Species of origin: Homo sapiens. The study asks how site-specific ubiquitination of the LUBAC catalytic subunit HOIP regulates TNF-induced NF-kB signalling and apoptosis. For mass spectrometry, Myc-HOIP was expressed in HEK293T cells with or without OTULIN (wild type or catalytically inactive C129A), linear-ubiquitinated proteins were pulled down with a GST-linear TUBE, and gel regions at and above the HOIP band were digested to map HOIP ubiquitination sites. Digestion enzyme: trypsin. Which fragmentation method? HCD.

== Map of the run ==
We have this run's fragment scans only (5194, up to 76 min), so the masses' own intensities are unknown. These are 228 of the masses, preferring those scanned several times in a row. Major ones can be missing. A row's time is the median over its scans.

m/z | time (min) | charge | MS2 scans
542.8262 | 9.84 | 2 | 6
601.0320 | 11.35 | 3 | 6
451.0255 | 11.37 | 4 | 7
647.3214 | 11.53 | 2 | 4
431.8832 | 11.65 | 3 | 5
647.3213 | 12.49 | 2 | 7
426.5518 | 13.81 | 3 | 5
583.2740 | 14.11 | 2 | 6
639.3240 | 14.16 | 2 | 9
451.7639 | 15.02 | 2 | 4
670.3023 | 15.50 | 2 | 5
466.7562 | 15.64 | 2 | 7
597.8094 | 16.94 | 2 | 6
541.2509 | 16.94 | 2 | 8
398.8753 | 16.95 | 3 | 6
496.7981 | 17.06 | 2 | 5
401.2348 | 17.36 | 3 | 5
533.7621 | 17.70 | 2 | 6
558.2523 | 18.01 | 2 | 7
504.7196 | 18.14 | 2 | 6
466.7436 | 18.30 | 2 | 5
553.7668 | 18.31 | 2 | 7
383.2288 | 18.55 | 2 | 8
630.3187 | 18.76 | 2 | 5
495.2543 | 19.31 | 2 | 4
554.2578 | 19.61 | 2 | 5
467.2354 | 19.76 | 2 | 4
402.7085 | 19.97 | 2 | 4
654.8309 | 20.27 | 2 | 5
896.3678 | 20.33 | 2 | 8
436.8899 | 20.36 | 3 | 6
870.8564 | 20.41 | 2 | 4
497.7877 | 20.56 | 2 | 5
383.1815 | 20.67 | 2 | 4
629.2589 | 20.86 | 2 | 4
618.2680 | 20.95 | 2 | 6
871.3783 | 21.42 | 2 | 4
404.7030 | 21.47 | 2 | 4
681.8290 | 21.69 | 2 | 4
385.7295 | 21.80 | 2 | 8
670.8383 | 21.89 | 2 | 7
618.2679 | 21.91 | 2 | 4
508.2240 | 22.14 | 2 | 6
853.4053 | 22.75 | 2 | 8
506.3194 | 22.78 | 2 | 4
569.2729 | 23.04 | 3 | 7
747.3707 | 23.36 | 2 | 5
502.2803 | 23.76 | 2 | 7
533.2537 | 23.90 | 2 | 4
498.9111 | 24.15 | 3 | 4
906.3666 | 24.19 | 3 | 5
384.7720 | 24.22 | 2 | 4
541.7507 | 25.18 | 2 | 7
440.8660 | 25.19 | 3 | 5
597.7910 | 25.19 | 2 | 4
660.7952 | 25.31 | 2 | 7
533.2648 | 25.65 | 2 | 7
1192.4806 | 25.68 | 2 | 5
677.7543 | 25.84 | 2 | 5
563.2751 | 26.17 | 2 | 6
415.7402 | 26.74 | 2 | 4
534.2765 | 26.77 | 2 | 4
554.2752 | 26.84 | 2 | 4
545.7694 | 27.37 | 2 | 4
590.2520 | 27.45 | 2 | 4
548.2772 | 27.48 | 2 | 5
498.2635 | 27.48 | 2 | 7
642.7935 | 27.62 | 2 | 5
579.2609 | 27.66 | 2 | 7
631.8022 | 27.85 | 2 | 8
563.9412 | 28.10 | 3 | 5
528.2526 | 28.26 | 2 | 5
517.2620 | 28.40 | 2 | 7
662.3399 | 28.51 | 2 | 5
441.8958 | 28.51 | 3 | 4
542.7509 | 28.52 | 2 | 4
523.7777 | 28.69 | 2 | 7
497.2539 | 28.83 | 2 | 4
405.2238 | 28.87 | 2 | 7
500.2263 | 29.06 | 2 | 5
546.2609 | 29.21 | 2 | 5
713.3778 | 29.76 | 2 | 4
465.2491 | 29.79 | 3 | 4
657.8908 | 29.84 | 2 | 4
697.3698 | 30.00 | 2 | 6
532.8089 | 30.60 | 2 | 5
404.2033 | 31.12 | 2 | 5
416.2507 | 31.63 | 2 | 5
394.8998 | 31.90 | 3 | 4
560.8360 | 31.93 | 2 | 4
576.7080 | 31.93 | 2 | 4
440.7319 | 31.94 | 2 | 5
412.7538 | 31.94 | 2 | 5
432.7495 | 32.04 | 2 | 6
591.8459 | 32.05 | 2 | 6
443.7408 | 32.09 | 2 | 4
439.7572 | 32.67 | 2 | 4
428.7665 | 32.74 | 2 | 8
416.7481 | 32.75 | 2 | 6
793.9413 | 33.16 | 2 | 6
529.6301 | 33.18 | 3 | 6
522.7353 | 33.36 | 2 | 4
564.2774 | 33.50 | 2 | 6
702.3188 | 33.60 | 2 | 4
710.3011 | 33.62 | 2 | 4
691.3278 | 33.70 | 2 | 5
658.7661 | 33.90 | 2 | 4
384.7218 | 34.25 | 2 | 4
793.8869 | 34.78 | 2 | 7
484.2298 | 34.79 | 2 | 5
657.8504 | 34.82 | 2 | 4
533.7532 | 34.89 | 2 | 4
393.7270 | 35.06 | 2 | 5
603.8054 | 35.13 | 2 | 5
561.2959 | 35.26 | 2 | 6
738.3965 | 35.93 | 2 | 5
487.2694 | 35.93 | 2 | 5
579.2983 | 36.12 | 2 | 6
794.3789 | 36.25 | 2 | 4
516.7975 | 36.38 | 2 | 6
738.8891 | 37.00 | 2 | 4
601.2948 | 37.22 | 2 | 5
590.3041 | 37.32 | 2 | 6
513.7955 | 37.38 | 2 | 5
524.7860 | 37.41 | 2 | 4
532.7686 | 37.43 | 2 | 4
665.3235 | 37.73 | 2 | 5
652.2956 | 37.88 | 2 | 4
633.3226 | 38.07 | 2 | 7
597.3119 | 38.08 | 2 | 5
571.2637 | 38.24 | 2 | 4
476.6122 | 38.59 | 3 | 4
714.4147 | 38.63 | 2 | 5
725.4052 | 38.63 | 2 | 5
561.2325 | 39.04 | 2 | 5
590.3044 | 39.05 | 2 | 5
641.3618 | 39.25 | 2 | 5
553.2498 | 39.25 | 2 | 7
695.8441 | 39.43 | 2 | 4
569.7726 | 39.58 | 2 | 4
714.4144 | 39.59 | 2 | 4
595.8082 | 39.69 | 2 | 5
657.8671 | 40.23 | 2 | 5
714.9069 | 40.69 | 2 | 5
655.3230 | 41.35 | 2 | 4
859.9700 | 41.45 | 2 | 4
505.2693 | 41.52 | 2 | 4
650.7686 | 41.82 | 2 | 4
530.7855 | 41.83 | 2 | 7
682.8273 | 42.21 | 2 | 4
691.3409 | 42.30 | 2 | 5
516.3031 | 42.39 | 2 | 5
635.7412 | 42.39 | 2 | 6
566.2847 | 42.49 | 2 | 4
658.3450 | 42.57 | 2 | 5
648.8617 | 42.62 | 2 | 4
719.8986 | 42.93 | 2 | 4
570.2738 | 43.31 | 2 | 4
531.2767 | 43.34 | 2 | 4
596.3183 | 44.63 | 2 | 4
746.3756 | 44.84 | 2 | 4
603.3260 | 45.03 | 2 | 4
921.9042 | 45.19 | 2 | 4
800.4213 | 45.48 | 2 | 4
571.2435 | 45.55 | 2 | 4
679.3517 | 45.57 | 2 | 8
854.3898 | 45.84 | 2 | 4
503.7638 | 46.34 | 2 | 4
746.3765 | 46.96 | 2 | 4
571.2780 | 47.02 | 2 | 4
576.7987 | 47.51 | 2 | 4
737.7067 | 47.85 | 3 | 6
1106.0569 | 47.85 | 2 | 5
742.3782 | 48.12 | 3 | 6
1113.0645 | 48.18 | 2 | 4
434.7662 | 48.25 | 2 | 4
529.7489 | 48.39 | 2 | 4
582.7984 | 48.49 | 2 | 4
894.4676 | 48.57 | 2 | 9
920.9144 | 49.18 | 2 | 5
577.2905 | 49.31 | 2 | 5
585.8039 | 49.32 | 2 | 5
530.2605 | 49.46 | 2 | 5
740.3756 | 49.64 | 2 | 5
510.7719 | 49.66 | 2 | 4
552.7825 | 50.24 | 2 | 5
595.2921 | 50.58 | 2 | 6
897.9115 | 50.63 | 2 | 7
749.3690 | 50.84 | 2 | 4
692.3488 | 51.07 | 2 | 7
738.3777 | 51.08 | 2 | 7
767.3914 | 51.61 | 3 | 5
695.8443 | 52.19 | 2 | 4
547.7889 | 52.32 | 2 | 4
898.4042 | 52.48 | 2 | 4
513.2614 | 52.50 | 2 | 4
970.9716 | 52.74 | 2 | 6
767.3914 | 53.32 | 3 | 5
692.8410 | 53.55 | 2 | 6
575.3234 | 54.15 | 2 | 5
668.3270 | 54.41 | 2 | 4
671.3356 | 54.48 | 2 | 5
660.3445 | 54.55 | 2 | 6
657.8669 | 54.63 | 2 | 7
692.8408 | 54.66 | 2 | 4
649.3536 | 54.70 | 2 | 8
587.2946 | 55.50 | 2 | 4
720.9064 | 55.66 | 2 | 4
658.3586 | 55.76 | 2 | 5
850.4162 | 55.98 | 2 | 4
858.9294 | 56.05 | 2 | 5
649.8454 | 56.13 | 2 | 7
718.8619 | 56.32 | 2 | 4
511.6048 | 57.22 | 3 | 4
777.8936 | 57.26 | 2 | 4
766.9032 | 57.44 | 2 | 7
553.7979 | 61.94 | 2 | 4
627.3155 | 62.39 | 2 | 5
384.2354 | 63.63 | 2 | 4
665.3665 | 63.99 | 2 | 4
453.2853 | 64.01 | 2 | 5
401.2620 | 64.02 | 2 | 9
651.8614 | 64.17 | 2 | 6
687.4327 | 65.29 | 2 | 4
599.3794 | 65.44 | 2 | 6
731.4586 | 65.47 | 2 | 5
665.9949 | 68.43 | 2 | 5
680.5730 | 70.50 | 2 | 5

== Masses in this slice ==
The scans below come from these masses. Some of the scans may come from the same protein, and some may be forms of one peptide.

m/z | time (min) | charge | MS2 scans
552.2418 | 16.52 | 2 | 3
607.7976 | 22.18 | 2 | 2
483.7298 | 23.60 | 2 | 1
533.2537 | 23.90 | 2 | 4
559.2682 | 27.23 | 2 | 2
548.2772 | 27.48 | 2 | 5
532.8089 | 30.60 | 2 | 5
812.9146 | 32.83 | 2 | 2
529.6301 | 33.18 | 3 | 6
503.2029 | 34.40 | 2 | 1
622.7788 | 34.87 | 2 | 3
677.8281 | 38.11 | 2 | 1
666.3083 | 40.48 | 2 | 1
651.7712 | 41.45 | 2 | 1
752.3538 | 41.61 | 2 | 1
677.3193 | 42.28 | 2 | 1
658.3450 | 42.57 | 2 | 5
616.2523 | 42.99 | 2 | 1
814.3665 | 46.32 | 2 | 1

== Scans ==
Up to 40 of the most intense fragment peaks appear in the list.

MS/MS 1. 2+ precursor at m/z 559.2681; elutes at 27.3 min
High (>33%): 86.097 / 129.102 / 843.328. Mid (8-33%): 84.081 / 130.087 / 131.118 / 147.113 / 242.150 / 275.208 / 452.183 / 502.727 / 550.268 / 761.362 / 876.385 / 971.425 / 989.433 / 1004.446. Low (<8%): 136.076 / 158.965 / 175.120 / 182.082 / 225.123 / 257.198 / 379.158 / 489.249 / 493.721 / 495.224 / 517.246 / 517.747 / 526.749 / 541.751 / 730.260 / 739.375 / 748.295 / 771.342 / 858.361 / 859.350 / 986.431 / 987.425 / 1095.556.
Peak labels: immonium K-NH3 84.081 | immonium L/I 86.097 | y1-H2O 129.102 | y1-NH3 130.087 | immonium Y 136.076 | y1 147.113 | b2-NH3 225.123 | b2 242.150 | y2-H2O 257.198 | y2 275.208 | b3 379.158 | y7-H2O^2 493.721 | y7^2 502.727 | p-H2O^2 550.268 | y5 739.375 | b6 843.328 | y6 876.385 | b7 971.425 | y7-H2O 986.431 | y7-NH3 987.425 | y7 1004.446
Best candidate: IQDWYDKK + a sodium ion in place of a proton (+21.982 Da) (site open)
Est. probability: 0.90

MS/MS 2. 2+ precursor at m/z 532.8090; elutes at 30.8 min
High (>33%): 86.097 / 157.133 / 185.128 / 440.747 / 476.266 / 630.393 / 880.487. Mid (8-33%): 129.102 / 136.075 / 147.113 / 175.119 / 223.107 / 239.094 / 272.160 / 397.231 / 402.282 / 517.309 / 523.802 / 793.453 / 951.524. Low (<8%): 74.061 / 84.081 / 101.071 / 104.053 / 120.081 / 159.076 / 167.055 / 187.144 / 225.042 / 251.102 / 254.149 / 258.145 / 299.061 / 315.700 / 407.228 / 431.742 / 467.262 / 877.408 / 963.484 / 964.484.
Peak labels: immonium K-NH3 84.081 | immonium L/I 86.097 | immonium Y 136.075 | a2 157.133 | int(AS) 159.076 | y1 175.119 | b2 185.128 | int(SY-CO) 223.107 | int(SY) 251.102 | b3-H2O 254.149 | b3 272.160 | y5^2 315.700 | y6^2 397.231 | y3 402.282 | y7-H2O^2 431.742 | y7^2 440.747 | y8-H2O^2 467.262 | y8^2 476.266 | y4 517.309 | p-H2O^2 523.802 | y5 630.393 | y6 793.453 | y7 880.487 | y8 951.524
Best candidate: LASYLDKVR
Est. probability: 0.99

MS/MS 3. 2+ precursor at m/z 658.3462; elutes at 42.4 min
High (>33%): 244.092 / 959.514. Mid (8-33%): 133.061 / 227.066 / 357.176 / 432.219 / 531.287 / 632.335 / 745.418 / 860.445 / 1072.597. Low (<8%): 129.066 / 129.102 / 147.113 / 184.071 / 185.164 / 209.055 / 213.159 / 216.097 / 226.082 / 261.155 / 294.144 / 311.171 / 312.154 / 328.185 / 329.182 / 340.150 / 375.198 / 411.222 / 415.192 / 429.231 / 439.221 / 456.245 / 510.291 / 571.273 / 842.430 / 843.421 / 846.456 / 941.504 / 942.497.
Peak labels: y1-H2O 129.102 | y1 147.113 | int(IV-CO) 185.164 | int(IV) 213.159 | a2 216.097 | b2-H2O 226.082 | b2-NH3 227.066 | b2 244.092 | y2 261.155 | int(IVD) 328.185 | a3 329.182 | b3-NH3 340.150 | b3 357.176 | y3 375.198 | y4-NH3 415.192 | int(VDLT) 429.231 | y4 432.219 | b4-NH3 439.221 | b4 456.245 | y5 531.287 | b5 571.273 | y6 632.335 | y7 745.418 | y8-H2O 842.430 | y8-NH3 843.421 | y8 860.445 | y9 959.514 | y10 1072.597
Best candidate: DQIVDLTVGNNK
Est. probability: 0.99

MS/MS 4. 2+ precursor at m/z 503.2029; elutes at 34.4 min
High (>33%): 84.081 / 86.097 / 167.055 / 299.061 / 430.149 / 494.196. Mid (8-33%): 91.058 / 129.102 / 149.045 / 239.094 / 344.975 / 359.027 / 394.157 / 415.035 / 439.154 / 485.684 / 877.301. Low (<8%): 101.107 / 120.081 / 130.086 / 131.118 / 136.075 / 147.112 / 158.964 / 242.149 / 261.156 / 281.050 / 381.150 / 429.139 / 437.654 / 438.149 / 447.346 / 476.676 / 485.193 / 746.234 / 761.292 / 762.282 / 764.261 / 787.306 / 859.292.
Peak labels: none
Best candidate: no peptide assigned

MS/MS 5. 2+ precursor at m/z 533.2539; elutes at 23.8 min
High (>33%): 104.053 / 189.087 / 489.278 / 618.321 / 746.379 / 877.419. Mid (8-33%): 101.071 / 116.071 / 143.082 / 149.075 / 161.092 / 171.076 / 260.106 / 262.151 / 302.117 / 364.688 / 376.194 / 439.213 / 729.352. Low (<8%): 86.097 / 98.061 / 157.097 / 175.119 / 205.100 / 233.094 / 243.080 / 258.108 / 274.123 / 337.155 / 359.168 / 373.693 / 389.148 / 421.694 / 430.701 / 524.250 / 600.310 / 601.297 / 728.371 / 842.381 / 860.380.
Peak labels: immonium L/I 86.097 | immonium Q 101.071 | immonium M 104.053 | a2 161.092 | b2-H2O 171.076 | y1 175.119 | b2 189.087 | int(TM-CO) 205.100 | int(TM) 233.094 | int(QE) 258.108 | int(MQ) 260.106 | y2 262.151 | b3-H2O 302.117 | y3-NH3 359.168 | y6-H2O^2 364.688 | y6^2 373.693 | y3 376.194 | int(MQE) 389.148 | y7-NH3^2 430.701 | y7^2 439.213 | y4 489.278 | p-H2O^2 524.250 | y5-H2O 600.310 | y5-NH3 601.297 | y5 618.321 | y6-H2O 728.371 | y6-NH3 729.352 | y6 746.379 | y7 877.419
Best candidate: STMQELNSR
Est. probability: 0.99

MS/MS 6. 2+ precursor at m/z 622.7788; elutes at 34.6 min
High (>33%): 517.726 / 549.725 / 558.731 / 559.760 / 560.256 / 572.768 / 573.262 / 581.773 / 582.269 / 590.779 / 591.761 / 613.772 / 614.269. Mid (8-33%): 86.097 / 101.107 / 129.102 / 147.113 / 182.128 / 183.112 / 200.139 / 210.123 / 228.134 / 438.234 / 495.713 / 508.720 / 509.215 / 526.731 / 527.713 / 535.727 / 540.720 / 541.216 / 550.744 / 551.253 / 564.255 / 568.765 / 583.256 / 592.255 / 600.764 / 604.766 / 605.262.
Peak labels: none
Best candidate: no reliable match

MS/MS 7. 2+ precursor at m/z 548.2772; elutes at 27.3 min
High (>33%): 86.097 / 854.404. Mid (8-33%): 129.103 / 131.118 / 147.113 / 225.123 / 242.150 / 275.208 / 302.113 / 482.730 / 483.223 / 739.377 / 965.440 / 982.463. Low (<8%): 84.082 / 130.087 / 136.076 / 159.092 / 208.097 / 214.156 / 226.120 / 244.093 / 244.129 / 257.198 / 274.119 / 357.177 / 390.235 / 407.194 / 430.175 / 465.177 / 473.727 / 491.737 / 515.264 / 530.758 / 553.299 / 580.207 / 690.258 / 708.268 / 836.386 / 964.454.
Against scan 1, this peptide measures about 21.98 Da lighter. Recurring here: that scan's b2, y1, y2 and y5. Shifted by that mass, divided by the ion's charge: scan 1's b3 to 357.177, y6 to 854.404, y7 to 982.463, y7^2 to 491.737.
Peak labels: immonium K-NH3 84.082 | immonium L/I 86.097 | y1-H2O 129.103 | y1-NH3 130.087 | immonium Y 136.076 | y1 147.113 | immonium W 159.092 | a2 214.156 | b2-NH3 225.123 | b2 242.150 | int(QD) 244.093 | int(DK) 244.129 | y2-H2O 257.198 | int(DW-CO) 274.119 | y2 275.208 | int(DW) 302.113 | b3 357.177 | y3 390.235 | int(YDK) 407.194 | int(QDW) 430.175 | int(DWY) 465.177 | y7-H2O^2 482.730 | y7-NH3^2 483.223 | y7^2 491.737 | y4 553.299 | int(DWYD) 580.207 | y5 739.377 | y6 854.404 | y7-H2O 964.454 | y7-NH3 965.440 | y7 982.463
Best candidate: IQDWYDKK
Est. probability: 0.99

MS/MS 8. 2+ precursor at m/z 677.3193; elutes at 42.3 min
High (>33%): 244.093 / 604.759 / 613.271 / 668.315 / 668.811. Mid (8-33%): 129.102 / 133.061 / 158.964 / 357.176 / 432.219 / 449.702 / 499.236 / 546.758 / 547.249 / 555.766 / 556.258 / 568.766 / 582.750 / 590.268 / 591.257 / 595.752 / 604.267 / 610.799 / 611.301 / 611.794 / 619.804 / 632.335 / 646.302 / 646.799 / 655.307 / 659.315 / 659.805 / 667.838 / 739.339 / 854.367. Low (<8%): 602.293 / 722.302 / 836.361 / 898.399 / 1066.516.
Against scan 3, this peptide measures about 37.95 Da heavier. The peaks in common include scan 3's b2, b3, y4 and y6. Moved by the same mass: scan 3's y8 to 898.399.
Peak labels: y1-H2O 129.102 | b2 244.093 | b3 357.176 | y4 432.219 | y8^2 449.702 | y9^2 499.236 | y11-H2O^2 610.799 | y11-NH3^2 611.301 | y11^2 619.804 | y6 632.335 | p-H2O^2 668.315 | p-NH3^2 668.811 | b6 722.302 | y8 898.399
Best candidate: DQIVDLTVGNNK, carrying a calcium ion in place of two protons (+37.947 Da) at an undetermined site
Est. probability: 0.90

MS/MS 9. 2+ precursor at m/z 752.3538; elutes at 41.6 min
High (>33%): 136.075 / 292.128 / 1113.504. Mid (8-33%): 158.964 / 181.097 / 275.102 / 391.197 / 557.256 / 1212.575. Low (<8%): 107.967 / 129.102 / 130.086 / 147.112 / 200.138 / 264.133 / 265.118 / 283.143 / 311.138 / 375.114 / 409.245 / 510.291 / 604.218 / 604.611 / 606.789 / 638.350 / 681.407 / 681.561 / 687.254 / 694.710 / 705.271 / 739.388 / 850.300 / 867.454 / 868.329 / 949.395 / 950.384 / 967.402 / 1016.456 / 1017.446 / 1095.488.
Peak labels: y1-H2O 129.102 | y1-NH3 130.086 | immonium Y 136.075 | y1 147.112 | a2 264.133 | int(TY) 265.118 | b2-NH3 275.102 | b2 292.128 | int(PC[+45.9877]Q) 375.114 | b3 391.197 | y3 409.245 | y4 510.291 | y9^2 557.256 | int(PC[+45.9877]QTQ) 604.218 | y10^2 606.789 | y5 638.350 | int(PC[+45.9877]QTQT) 705.271 | y7 867.454 | y8 1016.456 | y9-H2O 1095.488 | y9 1113.504 | y10 1212.575
Best candidate: YQVPC[+45.9877]QTQTYVK
Est. probability: 0.90

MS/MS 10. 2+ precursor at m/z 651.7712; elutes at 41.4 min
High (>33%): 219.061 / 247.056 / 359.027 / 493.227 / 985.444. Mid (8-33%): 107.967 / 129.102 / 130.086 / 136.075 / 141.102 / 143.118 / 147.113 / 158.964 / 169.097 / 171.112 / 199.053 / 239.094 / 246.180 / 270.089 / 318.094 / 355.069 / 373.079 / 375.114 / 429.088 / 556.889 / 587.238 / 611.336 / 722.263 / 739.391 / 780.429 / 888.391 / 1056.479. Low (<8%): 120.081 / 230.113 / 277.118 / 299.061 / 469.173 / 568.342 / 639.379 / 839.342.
Peak labels: y1-H2O 129.102 | y1-NH3 130.086 | immonium Y 136.075 | int(PA-CO) 141.102 | y1 147.113 | int(PA) 169.097 | a2 219.061 | int(QT) 230.113 | y2 246.180 | b2 247.056 | b3 318.094 | int(PC[+45.9877]Q) 375.114 | y8^2 493.227 | y5 611.336 | y6 739.391 | y7 888.391 | y8 985.444 | y9 1056.479
Best candidate: C[+45.9877]PAPC[+45.9877]QTTYVK
Est. probability: 0.90

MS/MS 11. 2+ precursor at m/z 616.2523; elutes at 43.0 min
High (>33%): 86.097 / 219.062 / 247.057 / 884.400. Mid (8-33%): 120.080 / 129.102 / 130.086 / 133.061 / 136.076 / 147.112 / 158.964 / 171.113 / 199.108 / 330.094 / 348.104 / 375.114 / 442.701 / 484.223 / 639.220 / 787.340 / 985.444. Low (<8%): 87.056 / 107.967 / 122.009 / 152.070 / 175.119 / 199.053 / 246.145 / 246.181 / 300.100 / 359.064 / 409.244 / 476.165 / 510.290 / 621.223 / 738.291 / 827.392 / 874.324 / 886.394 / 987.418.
Peak labels: a1 122.009 | y1-H2O 129.102 | y1-NH3 130.086 | immonium Y 136.076 | y1 147.112 | int(PT-CO) 171.113 | int(PT) 199.108 | a2 219.062 | y2 246.181 | b2 247.057 | b3-H2O 330.094 | b3 348.104 | int(PC[+45.9877]Q) 375.114 | y3 409.244 | y7^2 442.701 | int(TPC[+45.9877]Q) 476.165 | y8-H2O^2 484.223 | y4 510.290 | int(PC[+45.9877]QTY) 639.220 | int(PC[+45.9877]QTYV) 738.291 | y6 787.340 | y7 884.400 | y8 985.444
Best candidate: C[+45.9877]PTPC[+45.9877]QTYVK
Est. probability: 0.90

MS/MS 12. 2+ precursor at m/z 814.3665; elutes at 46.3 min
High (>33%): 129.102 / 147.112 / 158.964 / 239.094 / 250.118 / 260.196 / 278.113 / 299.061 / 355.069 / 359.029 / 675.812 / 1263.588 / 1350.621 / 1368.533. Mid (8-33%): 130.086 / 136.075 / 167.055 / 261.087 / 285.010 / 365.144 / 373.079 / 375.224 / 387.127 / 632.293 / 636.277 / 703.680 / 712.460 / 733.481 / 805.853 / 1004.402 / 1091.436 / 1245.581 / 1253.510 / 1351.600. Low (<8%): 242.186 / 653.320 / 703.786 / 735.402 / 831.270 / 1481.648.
Peak labels: y1-H2O 129.102 | y1-NH3 130.086 | immonium Y 136.075 | y1 147.112 | y2-H2O 242.186 | a2 250.118 | y2 260.196 | b2-NH3 261.087 | b2 278.113 | b3 365.144 | y3 375.224 | y10^2 632.293 | y11^2 675.812 | p-NH3^2 805.853 | y10-H2O 1245.581 | b10 1253.510 | y10 1263.588 | y11 1350.621 | b11 1368.533
Best candidate: NYSPYYNTIDDLK + a sodium ion in place of a proton (+21.982 Da) (site open)
Est. probability: 0.40
Other candidates: none of these, probability 0.60

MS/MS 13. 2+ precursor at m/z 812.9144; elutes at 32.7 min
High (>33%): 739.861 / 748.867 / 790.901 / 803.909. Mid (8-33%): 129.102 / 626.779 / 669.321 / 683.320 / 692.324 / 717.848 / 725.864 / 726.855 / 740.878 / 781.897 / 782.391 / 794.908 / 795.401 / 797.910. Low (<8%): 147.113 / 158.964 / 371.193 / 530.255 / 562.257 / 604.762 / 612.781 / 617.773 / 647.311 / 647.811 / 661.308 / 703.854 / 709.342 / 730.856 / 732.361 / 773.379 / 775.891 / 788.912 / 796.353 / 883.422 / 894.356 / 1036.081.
Peak labels: none
Best candidate: unknown

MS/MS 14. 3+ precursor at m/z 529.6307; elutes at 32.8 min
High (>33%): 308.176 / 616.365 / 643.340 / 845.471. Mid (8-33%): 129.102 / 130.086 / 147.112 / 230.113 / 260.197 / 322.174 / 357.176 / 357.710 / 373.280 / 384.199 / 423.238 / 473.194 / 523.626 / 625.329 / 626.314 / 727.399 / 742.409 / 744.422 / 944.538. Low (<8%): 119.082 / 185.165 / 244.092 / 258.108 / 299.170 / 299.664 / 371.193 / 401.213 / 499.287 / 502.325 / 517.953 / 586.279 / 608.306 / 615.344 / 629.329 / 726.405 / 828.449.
Peak labels: y1-H2O 129.102 | y1-NH3 130.086 | y1 147.112 | y2 260.197 | int(LEN) 357.176 | y7^2 423.238 | p-H2O^3 523.626 | b5 629.329 | y6-H2O 726.405 | y6-NH3 727.399 | b6 742.409 | y6 744.422 | y7-NH3 828.449 | y7 845.471
Best candidate: KENKELTLENQIK
Est. probability: 0.90

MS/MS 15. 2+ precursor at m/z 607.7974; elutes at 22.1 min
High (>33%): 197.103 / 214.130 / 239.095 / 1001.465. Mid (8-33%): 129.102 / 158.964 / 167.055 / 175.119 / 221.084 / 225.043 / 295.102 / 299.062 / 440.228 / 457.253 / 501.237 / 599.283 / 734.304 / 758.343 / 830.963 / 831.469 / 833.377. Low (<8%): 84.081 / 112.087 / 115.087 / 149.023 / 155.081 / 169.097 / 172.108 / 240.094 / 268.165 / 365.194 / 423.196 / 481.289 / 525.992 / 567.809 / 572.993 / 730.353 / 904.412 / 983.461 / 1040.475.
Peak labels: immonium R-NH3 112.087 | int(PA) 169.097 | y1 175.119 | b2-NH3 197.103 | b2 214.130 | int(PAV) 268.165 | b4-NH3 365.194 | y4-NH3 440.228 | y4 457.253 | b5 481.289 | y9^2 501.237 | p-NH3^2 599.283 | a7 730.353 | y6 734.304 | b7 758.343 | y7 833.377 | y8 904.412 | b9 983.461 | y9 1001.465 | b10 1040.475
Best candidate: GRPAVC[+45.9877]QPQGR
Est. probability: 0.90

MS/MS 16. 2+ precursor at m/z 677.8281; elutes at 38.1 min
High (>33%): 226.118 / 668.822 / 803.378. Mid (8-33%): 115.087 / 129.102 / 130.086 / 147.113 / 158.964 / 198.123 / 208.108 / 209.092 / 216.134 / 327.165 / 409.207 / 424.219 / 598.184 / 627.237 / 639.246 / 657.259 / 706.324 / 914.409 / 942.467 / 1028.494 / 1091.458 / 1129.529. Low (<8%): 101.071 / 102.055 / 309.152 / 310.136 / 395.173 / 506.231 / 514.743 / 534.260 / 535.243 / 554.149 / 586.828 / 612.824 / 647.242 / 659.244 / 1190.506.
Peak labels: a1 101.071 | y1-H2O 129.102 | y1-NH3 130.086 | y1 147.113 | a2 198.123 | b2-H2O 208.108 | b2-NH3 209.092 | b2 226.118 | b3-H2O 309.152 | b3-NH3 310.136 | b3 327.165 | y3 395.173 | int(PPVD) 409.207 | b4 424.219 | y9-NH3^2 506.231 | y9^2 514.743 | p-H2O^2 668.822 | y6 706.324 | y7 803.378 | y8-NH3 914.409 | b9-H2O 942.467 | y9 1028.494 | b10-H2O 1091.458 | y10 1129.529
Best candidate: QPTPQPPVDC[+45.9877]VK
Est. probability: 0.90

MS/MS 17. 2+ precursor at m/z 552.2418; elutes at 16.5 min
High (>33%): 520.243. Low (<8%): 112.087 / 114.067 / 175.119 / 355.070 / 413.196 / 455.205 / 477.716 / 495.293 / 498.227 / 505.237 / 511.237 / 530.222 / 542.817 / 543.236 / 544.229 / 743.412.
Peak labels: none
Best candidate: unknown

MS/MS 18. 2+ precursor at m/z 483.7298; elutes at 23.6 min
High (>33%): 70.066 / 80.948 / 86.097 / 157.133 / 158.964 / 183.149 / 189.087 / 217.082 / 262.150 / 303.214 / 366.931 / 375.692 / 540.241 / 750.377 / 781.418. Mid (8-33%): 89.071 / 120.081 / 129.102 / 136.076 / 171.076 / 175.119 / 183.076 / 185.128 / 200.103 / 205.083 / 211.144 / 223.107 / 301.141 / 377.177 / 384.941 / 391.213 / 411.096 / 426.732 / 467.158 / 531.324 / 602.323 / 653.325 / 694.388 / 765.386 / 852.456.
Peak labels: immonium P 70.066 | immonium L/I 86.097 | immonium Y 136.076 | y1 175.119 | int(PI-CO) 183.149 | a2 189.087 | int(PI) 211.144 | b2 217.082 | y2 262.150 | y6^2 375.692 | y3 377.177 | y4 540.241 | y5 653.325 | y6 750.377
Best candidate: SEPIYN[Deamidated]SR
Est. probability: 0.99

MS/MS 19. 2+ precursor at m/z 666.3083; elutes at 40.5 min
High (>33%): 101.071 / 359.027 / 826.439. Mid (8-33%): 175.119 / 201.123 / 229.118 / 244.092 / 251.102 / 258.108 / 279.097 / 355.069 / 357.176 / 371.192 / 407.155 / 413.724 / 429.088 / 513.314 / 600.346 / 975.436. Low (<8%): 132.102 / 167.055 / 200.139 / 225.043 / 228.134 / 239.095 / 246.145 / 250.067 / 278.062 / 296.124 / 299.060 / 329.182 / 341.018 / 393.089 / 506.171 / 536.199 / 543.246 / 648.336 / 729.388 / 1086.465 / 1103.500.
Peak labels: immonium Q 101.071 | y1 175.119 | a2 201.123 | b2 229.118 | int(DQ) 244.092 | int(QC[+45.9877]-CO) 250.067 | int(QC[+45.9877]) 278.062 | a3 329.182 | b3 357.176 | int(DQC[+45.9877]) 393.089 | y7^2 413.724 | b4 506.171 | y4 513.314 | y9-H2O^2 543.246 | y5 600.346 | y6 729.388 | y7 826.439 | y8 975.436 | y9-NH3 1086.465 | y9 1103.500
Best candidate: LDQC[+45.9877]PESPLQR
Est. probability: 0.90

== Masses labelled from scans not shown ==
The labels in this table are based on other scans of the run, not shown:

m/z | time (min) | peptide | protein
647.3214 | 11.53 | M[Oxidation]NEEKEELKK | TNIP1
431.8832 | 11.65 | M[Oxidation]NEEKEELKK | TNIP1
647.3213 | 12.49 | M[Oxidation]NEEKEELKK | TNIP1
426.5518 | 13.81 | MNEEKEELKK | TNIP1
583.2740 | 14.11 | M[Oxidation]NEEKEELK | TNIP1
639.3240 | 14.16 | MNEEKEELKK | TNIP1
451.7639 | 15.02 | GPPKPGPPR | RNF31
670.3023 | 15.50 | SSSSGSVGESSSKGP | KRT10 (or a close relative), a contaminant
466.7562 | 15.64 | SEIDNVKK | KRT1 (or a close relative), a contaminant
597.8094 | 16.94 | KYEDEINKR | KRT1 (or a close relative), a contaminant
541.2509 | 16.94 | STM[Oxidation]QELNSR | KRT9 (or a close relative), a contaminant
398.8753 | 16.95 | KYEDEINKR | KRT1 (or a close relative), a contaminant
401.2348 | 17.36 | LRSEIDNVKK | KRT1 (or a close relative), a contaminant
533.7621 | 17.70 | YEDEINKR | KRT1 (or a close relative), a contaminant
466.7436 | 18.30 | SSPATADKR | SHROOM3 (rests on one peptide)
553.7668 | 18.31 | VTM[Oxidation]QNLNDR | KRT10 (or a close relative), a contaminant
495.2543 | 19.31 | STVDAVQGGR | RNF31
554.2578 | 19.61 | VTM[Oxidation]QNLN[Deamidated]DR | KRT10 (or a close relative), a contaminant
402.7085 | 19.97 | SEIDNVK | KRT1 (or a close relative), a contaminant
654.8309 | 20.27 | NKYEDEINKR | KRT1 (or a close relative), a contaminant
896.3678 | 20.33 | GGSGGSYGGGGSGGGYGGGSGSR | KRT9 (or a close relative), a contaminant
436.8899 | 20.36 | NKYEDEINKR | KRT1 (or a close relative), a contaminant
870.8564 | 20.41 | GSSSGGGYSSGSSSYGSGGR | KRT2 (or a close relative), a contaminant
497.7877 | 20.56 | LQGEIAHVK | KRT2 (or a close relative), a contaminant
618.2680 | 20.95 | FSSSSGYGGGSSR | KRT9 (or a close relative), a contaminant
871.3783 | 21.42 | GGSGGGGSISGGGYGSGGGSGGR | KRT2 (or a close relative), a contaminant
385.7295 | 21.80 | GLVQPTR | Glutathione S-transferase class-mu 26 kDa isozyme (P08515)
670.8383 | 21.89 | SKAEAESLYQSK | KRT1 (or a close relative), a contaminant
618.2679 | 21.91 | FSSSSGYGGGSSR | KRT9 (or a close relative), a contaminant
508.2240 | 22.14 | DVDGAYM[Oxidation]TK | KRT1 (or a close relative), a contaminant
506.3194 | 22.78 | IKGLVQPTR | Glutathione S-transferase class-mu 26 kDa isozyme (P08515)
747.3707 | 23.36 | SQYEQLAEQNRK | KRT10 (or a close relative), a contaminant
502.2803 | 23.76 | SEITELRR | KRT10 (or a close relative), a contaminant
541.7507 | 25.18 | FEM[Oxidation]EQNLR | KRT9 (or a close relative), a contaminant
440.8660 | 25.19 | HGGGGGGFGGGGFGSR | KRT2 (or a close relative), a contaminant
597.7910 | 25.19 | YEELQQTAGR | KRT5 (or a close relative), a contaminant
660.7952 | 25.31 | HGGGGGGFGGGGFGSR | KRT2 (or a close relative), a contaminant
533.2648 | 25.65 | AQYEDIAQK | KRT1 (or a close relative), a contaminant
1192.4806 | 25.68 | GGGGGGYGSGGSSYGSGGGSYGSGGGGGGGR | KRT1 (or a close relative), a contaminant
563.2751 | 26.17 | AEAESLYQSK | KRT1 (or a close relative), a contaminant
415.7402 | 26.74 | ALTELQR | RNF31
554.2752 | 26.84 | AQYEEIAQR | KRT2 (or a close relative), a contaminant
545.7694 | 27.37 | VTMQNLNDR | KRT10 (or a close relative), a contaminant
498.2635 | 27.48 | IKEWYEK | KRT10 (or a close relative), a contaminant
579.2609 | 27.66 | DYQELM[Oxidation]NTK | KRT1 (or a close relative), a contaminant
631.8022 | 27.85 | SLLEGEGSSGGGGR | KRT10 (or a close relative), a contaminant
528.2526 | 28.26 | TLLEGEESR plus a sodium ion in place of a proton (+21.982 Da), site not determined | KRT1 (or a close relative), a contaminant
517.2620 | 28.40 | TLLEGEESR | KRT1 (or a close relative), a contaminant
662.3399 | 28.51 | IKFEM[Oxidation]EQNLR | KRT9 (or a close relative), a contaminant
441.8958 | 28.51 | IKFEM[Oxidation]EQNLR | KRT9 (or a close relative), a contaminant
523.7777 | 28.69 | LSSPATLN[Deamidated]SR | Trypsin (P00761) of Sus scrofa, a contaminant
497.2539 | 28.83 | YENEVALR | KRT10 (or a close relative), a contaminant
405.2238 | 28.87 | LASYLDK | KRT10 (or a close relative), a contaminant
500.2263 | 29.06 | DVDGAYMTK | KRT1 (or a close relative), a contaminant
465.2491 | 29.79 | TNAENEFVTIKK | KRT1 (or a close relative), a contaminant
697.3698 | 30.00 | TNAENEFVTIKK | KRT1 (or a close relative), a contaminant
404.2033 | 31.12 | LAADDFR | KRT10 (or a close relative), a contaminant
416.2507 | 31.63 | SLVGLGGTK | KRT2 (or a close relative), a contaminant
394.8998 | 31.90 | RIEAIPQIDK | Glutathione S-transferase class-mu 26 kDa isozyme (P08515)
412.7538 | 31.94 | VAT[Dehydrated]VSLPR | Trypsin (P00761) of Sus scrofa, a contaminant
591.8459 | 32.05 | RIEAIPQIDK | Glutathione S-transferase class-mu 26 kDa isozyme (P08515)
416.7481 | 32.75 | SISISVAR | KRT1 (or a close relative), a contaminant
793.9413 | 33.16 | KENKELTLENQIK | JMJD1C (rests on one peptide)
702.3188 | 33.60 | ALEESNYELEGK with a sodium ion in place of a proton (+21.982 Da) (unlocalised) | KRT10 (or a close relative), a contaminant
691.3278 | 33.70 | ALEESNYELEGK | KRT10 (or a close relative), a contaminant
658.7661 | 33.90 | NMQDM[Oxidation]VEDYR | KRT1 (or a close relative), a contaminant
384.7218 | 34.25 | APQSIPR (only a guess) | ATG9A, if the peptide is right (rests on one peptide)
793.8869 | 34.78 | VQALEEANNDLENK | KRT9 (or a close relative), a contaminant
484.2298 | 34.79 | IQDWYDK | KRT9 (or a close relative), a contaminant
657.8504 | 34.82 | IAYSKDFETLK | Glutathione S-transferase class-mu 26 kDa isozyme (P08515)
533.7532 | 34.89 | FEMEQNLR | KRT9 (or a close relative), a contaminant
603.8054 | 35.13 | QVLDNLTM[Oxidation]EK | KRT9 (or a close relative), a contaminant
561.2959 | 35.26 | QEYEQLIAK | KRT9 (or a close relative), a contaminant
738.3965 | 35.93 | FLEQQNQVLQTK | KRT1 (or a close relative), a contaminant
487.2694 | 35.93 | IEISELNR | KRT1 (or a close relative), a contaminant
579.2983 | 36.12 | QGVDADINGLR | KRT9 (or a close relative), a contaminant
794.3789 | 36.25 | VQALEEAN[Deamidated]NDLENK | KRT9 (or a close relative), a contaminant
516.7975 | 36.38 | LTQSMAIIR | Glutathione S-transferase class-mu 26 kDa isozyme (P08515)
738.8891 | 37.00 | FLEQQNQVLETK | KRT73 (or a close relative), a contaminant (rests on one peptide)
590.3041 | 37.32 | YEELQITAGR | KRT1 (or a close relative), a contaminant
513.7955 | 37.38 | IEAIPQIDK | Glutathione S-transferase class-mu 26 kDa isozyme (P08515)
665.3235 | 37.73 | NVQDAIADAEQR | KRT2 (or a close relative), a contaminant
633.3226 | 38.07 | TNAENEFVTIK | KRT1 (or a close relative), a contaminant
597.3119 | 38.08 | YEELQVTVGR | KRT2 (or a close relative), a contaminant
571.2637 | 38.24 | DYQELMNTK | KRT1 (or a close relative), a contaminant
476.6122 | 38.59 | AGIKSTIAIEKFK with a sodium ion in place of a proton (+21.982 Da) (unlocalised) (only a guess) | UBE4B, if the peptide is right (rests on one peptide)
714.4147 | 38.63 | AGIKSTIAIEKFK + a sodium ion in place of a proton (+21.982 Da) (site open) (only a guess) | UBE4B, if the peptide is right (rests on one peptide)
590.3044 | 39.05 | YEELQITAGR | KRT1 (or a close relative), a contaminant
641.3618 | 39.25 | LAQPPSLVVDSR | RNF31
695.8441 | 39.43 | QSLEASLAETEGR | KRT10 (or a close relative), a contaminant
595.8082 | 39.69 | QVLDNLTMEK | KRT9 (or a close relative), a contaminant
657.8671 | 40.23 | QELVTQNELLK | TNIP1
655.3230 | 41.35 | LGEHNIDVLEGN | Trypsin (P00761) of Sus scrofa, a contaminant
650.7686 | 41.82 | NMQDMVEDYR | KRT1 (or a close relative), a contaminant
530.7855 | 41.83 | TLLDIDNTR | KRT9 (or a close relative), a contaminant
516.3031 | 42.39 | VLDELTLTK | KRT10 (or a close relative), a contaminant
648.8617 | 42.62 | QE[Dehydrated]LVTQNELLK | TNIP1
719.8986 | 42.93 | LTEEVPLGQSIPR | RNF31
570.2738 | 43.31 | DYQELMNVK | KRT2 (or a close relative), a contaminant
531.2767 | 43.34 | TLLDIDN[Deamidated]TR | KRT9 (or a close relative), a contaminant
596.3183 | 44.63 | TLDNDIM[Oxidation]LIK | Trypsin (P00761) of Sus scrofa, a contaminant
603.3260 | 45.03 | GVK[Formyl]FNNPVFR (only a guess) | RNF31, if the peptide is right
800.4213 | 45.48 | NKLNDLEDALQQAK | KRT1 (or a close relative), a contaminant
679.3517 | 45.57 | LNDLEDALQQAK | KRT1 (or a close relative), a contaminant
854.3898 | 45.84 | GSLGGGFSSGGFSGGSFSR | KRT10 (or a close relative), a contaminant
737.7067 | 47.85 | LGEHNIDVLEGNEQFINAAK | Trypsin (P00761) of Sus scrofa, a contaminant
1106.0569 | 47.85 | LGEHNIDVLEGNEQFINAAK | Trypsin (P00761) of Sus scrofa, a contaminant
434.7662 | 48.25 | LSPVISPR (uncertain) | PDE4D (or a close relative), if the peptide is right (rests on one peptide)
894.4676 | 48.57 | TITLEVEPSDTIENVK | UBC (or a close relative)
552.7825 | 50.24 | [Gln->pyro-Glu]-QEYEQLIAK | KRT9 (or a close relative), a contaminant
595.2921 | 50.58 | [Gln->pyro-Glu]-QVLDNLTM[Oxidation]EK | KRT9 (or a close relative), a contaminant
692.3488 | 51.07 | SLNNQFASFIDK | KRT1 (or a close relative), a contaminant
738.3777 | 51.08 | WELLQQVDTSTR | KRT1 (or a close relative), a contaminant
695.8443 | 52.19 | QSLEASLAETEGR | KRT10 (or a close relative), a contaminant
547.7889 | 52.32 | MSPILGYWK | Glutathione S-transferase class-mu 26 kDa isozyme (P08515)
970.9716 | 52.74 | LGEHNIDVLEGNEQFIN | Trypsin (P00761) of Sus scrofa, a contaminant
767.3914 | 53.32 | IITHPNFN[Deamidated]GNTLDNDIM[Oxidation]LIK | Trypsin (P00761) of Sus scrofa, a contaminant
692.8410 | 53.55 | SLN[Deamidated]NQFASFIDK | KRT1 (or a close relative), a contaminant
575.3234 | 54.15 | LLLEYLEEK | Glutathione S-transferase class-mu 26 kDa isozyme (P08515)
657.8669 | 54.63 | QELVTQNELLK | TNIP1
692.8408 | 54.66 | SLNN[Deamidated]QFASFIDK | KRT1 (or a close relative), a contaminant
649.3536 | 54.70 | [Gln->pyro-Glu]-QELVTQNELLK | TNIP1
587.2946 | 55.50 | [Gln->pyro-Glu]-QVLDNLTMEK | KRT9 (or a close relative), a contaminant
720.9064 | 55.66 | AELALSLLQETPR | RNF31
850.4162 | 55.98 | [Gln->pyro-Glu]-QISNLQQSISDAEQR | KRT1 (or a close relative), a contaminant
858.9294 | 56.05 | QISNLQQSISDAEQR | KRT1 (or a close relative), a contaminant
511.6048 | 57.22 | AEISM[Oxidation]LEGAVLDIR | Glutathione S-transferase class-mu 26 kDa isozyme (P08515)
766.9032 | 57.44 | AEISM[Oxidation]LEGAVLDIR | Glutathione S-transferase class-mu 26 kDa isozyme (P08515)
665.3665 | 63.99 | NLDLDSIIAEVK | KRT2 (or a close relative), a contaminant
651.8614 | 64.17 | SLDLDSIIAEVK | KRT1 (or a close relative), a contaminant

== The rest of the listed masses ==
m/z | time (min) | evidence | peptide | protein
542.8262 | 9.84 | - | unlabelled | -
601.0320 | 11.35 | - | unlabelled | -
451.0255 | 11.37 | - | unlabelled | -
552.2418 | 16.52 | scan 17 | unlabelled | -
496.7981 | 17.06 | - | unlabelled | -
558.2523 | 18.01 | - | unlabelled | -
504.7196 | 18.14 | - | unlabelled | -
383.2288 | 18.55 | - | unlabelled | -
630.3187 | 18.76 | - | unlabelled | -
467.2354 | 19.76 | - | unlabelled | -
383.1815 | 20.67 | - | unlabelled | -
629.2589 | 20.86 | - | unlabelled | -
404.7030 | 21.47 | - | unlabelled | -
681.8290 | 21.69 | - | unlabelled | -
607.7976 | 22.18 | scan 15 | GRPAVC[+45.9877]QPQGR | KPRP (or a close relative), a contaminant
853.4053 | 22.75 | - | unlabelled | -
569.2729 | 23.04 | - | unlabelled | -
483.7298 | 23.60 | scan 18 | SEPIYN[Deamidated]SR | KPRP (or a close relative), a contaminant
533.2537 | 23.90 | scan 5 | STMQELNSR | KRT9 (or a close relative), a contaminant
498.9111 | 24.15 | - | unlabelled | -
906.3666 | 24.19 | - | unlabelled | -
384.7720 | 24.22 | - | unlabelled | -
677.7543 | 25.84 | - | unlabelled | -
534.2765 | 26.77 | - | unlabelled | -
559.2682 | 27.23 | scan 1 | IQDWYDKK plus a sodium ion in place of a proton (+21.982 Da), site not determined | KRT9 (or a close relative), a contaminant
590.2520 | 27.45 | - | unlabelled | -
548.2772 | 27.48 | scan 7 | IQDWYDKK | KRT9 (or a close relative), a contaminant
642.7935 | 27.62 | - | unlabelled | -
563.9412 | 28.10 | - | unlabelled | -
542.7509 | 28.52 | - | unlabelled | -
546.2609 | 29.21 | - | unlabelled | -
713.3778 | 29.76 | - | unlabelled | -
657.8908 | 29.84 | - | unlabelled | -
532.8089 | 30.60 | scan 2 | LASYLDKVR | KRT10 (or a close relative), a contaminant
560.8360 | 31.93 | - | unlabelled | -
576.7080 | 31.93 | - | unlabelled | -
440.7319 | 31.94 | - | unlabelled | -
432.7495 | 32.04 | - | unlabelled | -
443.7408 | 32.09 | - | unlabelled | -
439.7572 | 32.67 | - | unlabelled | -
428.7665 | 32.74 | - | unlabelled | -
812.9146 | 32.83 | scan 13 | unlabelled | -
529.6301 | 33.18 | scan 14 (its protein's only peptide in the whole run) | KENKELTLENQIK | JMJD1C (rests on one peptide)
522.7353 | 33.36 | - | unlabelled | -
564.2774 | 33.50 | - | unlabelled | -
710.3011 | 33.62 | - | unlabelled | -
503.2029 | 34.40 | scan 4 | unlabelled | -
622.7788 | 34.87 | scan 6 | unlabelled | -
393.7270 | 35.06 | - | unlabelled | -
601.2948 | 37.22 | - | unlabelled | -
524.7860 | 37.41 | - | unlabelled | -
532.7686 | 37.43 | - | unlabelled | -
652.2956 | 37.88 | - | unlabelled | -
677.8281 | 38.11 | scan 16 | QPTPQPPVDC[+45.9877]VK | LORICRIN
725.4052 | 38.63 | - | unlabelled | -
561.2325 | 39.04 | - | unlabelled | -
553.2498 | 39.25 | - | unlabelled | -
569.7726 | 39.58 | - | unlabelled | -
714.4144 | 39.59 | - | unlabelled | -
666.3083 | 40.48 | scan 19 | LDQC[+45.9877]PESPLQR | KPRP (or a close relative), a contaminant
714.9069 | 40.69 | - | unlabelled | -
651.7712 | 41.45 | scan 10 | C[+45.9877]PAPC[+45.9877]QTTYVK | KPLCE
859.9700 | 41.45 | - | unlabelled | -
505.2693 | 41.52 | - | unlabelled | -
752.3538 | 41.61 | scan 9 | YQVPC[+45.9877]QTQTYVK | KPLCE
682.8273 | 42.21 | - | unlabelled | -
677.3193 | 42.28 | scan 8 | DQIVDLTVGNNK + a calcium ion in place of two protons (+37.947 Da) (site open) | KRT9 (or a close relative), a contaminant
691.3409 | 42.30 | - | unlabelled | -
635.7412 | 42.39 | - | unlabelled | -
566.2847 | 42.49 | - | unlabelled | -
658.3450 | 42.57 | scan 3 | DQIVDLTVGNNK | KRT9 (or a close relative), a contaminant
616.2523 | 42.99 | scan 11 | C[+45.9877]PTPC[+45.9877]QTYVK | KPLCE
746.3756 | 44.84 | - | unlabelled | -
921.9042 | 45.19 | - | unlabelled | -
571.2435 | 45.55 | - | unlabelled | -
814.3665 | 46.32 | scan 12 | NYSPYYNTIDDLK with a sodium ion in place of a proton (+21.982 Da) (unlocalised) (only a guess) | KRT9 (or a close relative), a contaminant, if the peptide is right
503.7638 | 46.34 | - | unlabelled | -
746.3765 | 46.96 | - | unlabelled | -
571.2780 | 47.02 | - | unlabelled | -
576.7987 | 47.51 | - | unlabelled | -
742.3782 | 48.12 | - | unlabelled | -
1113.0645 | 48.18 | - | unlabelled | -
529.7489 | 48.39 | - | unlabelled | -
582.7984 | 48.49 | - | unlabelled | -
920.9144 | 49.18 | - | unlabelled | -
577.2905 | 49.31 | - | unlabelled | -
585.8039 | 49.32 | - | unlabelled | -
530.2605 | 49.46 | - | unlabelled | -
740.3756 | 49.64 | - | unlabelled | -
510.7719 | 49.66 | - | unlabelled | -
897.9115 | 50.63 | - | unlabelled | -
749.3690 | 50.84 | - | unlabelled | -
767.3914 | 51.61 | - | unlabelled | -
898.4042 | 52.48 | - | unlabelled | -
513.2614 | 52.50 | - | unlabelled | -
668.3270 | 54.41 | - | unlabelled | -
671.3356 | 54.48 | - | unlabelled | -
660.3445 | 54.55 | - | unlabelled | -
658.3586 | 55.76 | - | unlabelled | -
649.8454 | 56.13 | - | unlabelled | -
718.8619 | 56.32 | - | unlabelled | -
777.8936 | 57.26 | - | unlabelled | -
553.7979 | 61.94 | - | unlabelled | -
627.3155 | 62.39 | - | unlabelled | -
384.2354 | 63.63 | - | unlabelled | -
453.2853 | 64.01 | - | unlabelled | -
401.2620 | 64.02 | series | likely an ethoxylated polymer, one of a series with steps of C2H4O | -
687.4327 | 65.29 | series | likely an ethoxylated polymer, one of a series with steps of C2H4O | -
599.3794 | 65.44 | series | likely an ethoxylated polymer, one of a series with steps of C2H4O | -
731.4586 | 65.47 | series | likely an ethoxylated polymer, one of a series with steps of C2H4O | -
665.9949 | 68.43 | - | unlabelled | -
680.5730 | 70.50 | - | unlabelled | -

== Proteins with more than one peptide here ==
- Scans 1, 3, 5, 7 and 8: 3 peptides of Keratin, type I cytoskeletal 9 (KRT9, P35527), a common contaminant. These scans cover residues 155-163, 185-192 and 213-224 of its 623 residues. Scan 12 may belong here too.
- Scans 9, 10 and 11: 3 peptides of Protein KPLCE (KPLCE, Q5T750). These scans cover residues 58-69 and 91-111 of its 250 residues.
- Scans 15, 18 and 19: 3 peptides of Keratinocyte proline-rich protein (KPRP, Q5T749), a common contaminant. These scans cover residues 167-177, 301-308 and 388-398 of its 579 residues.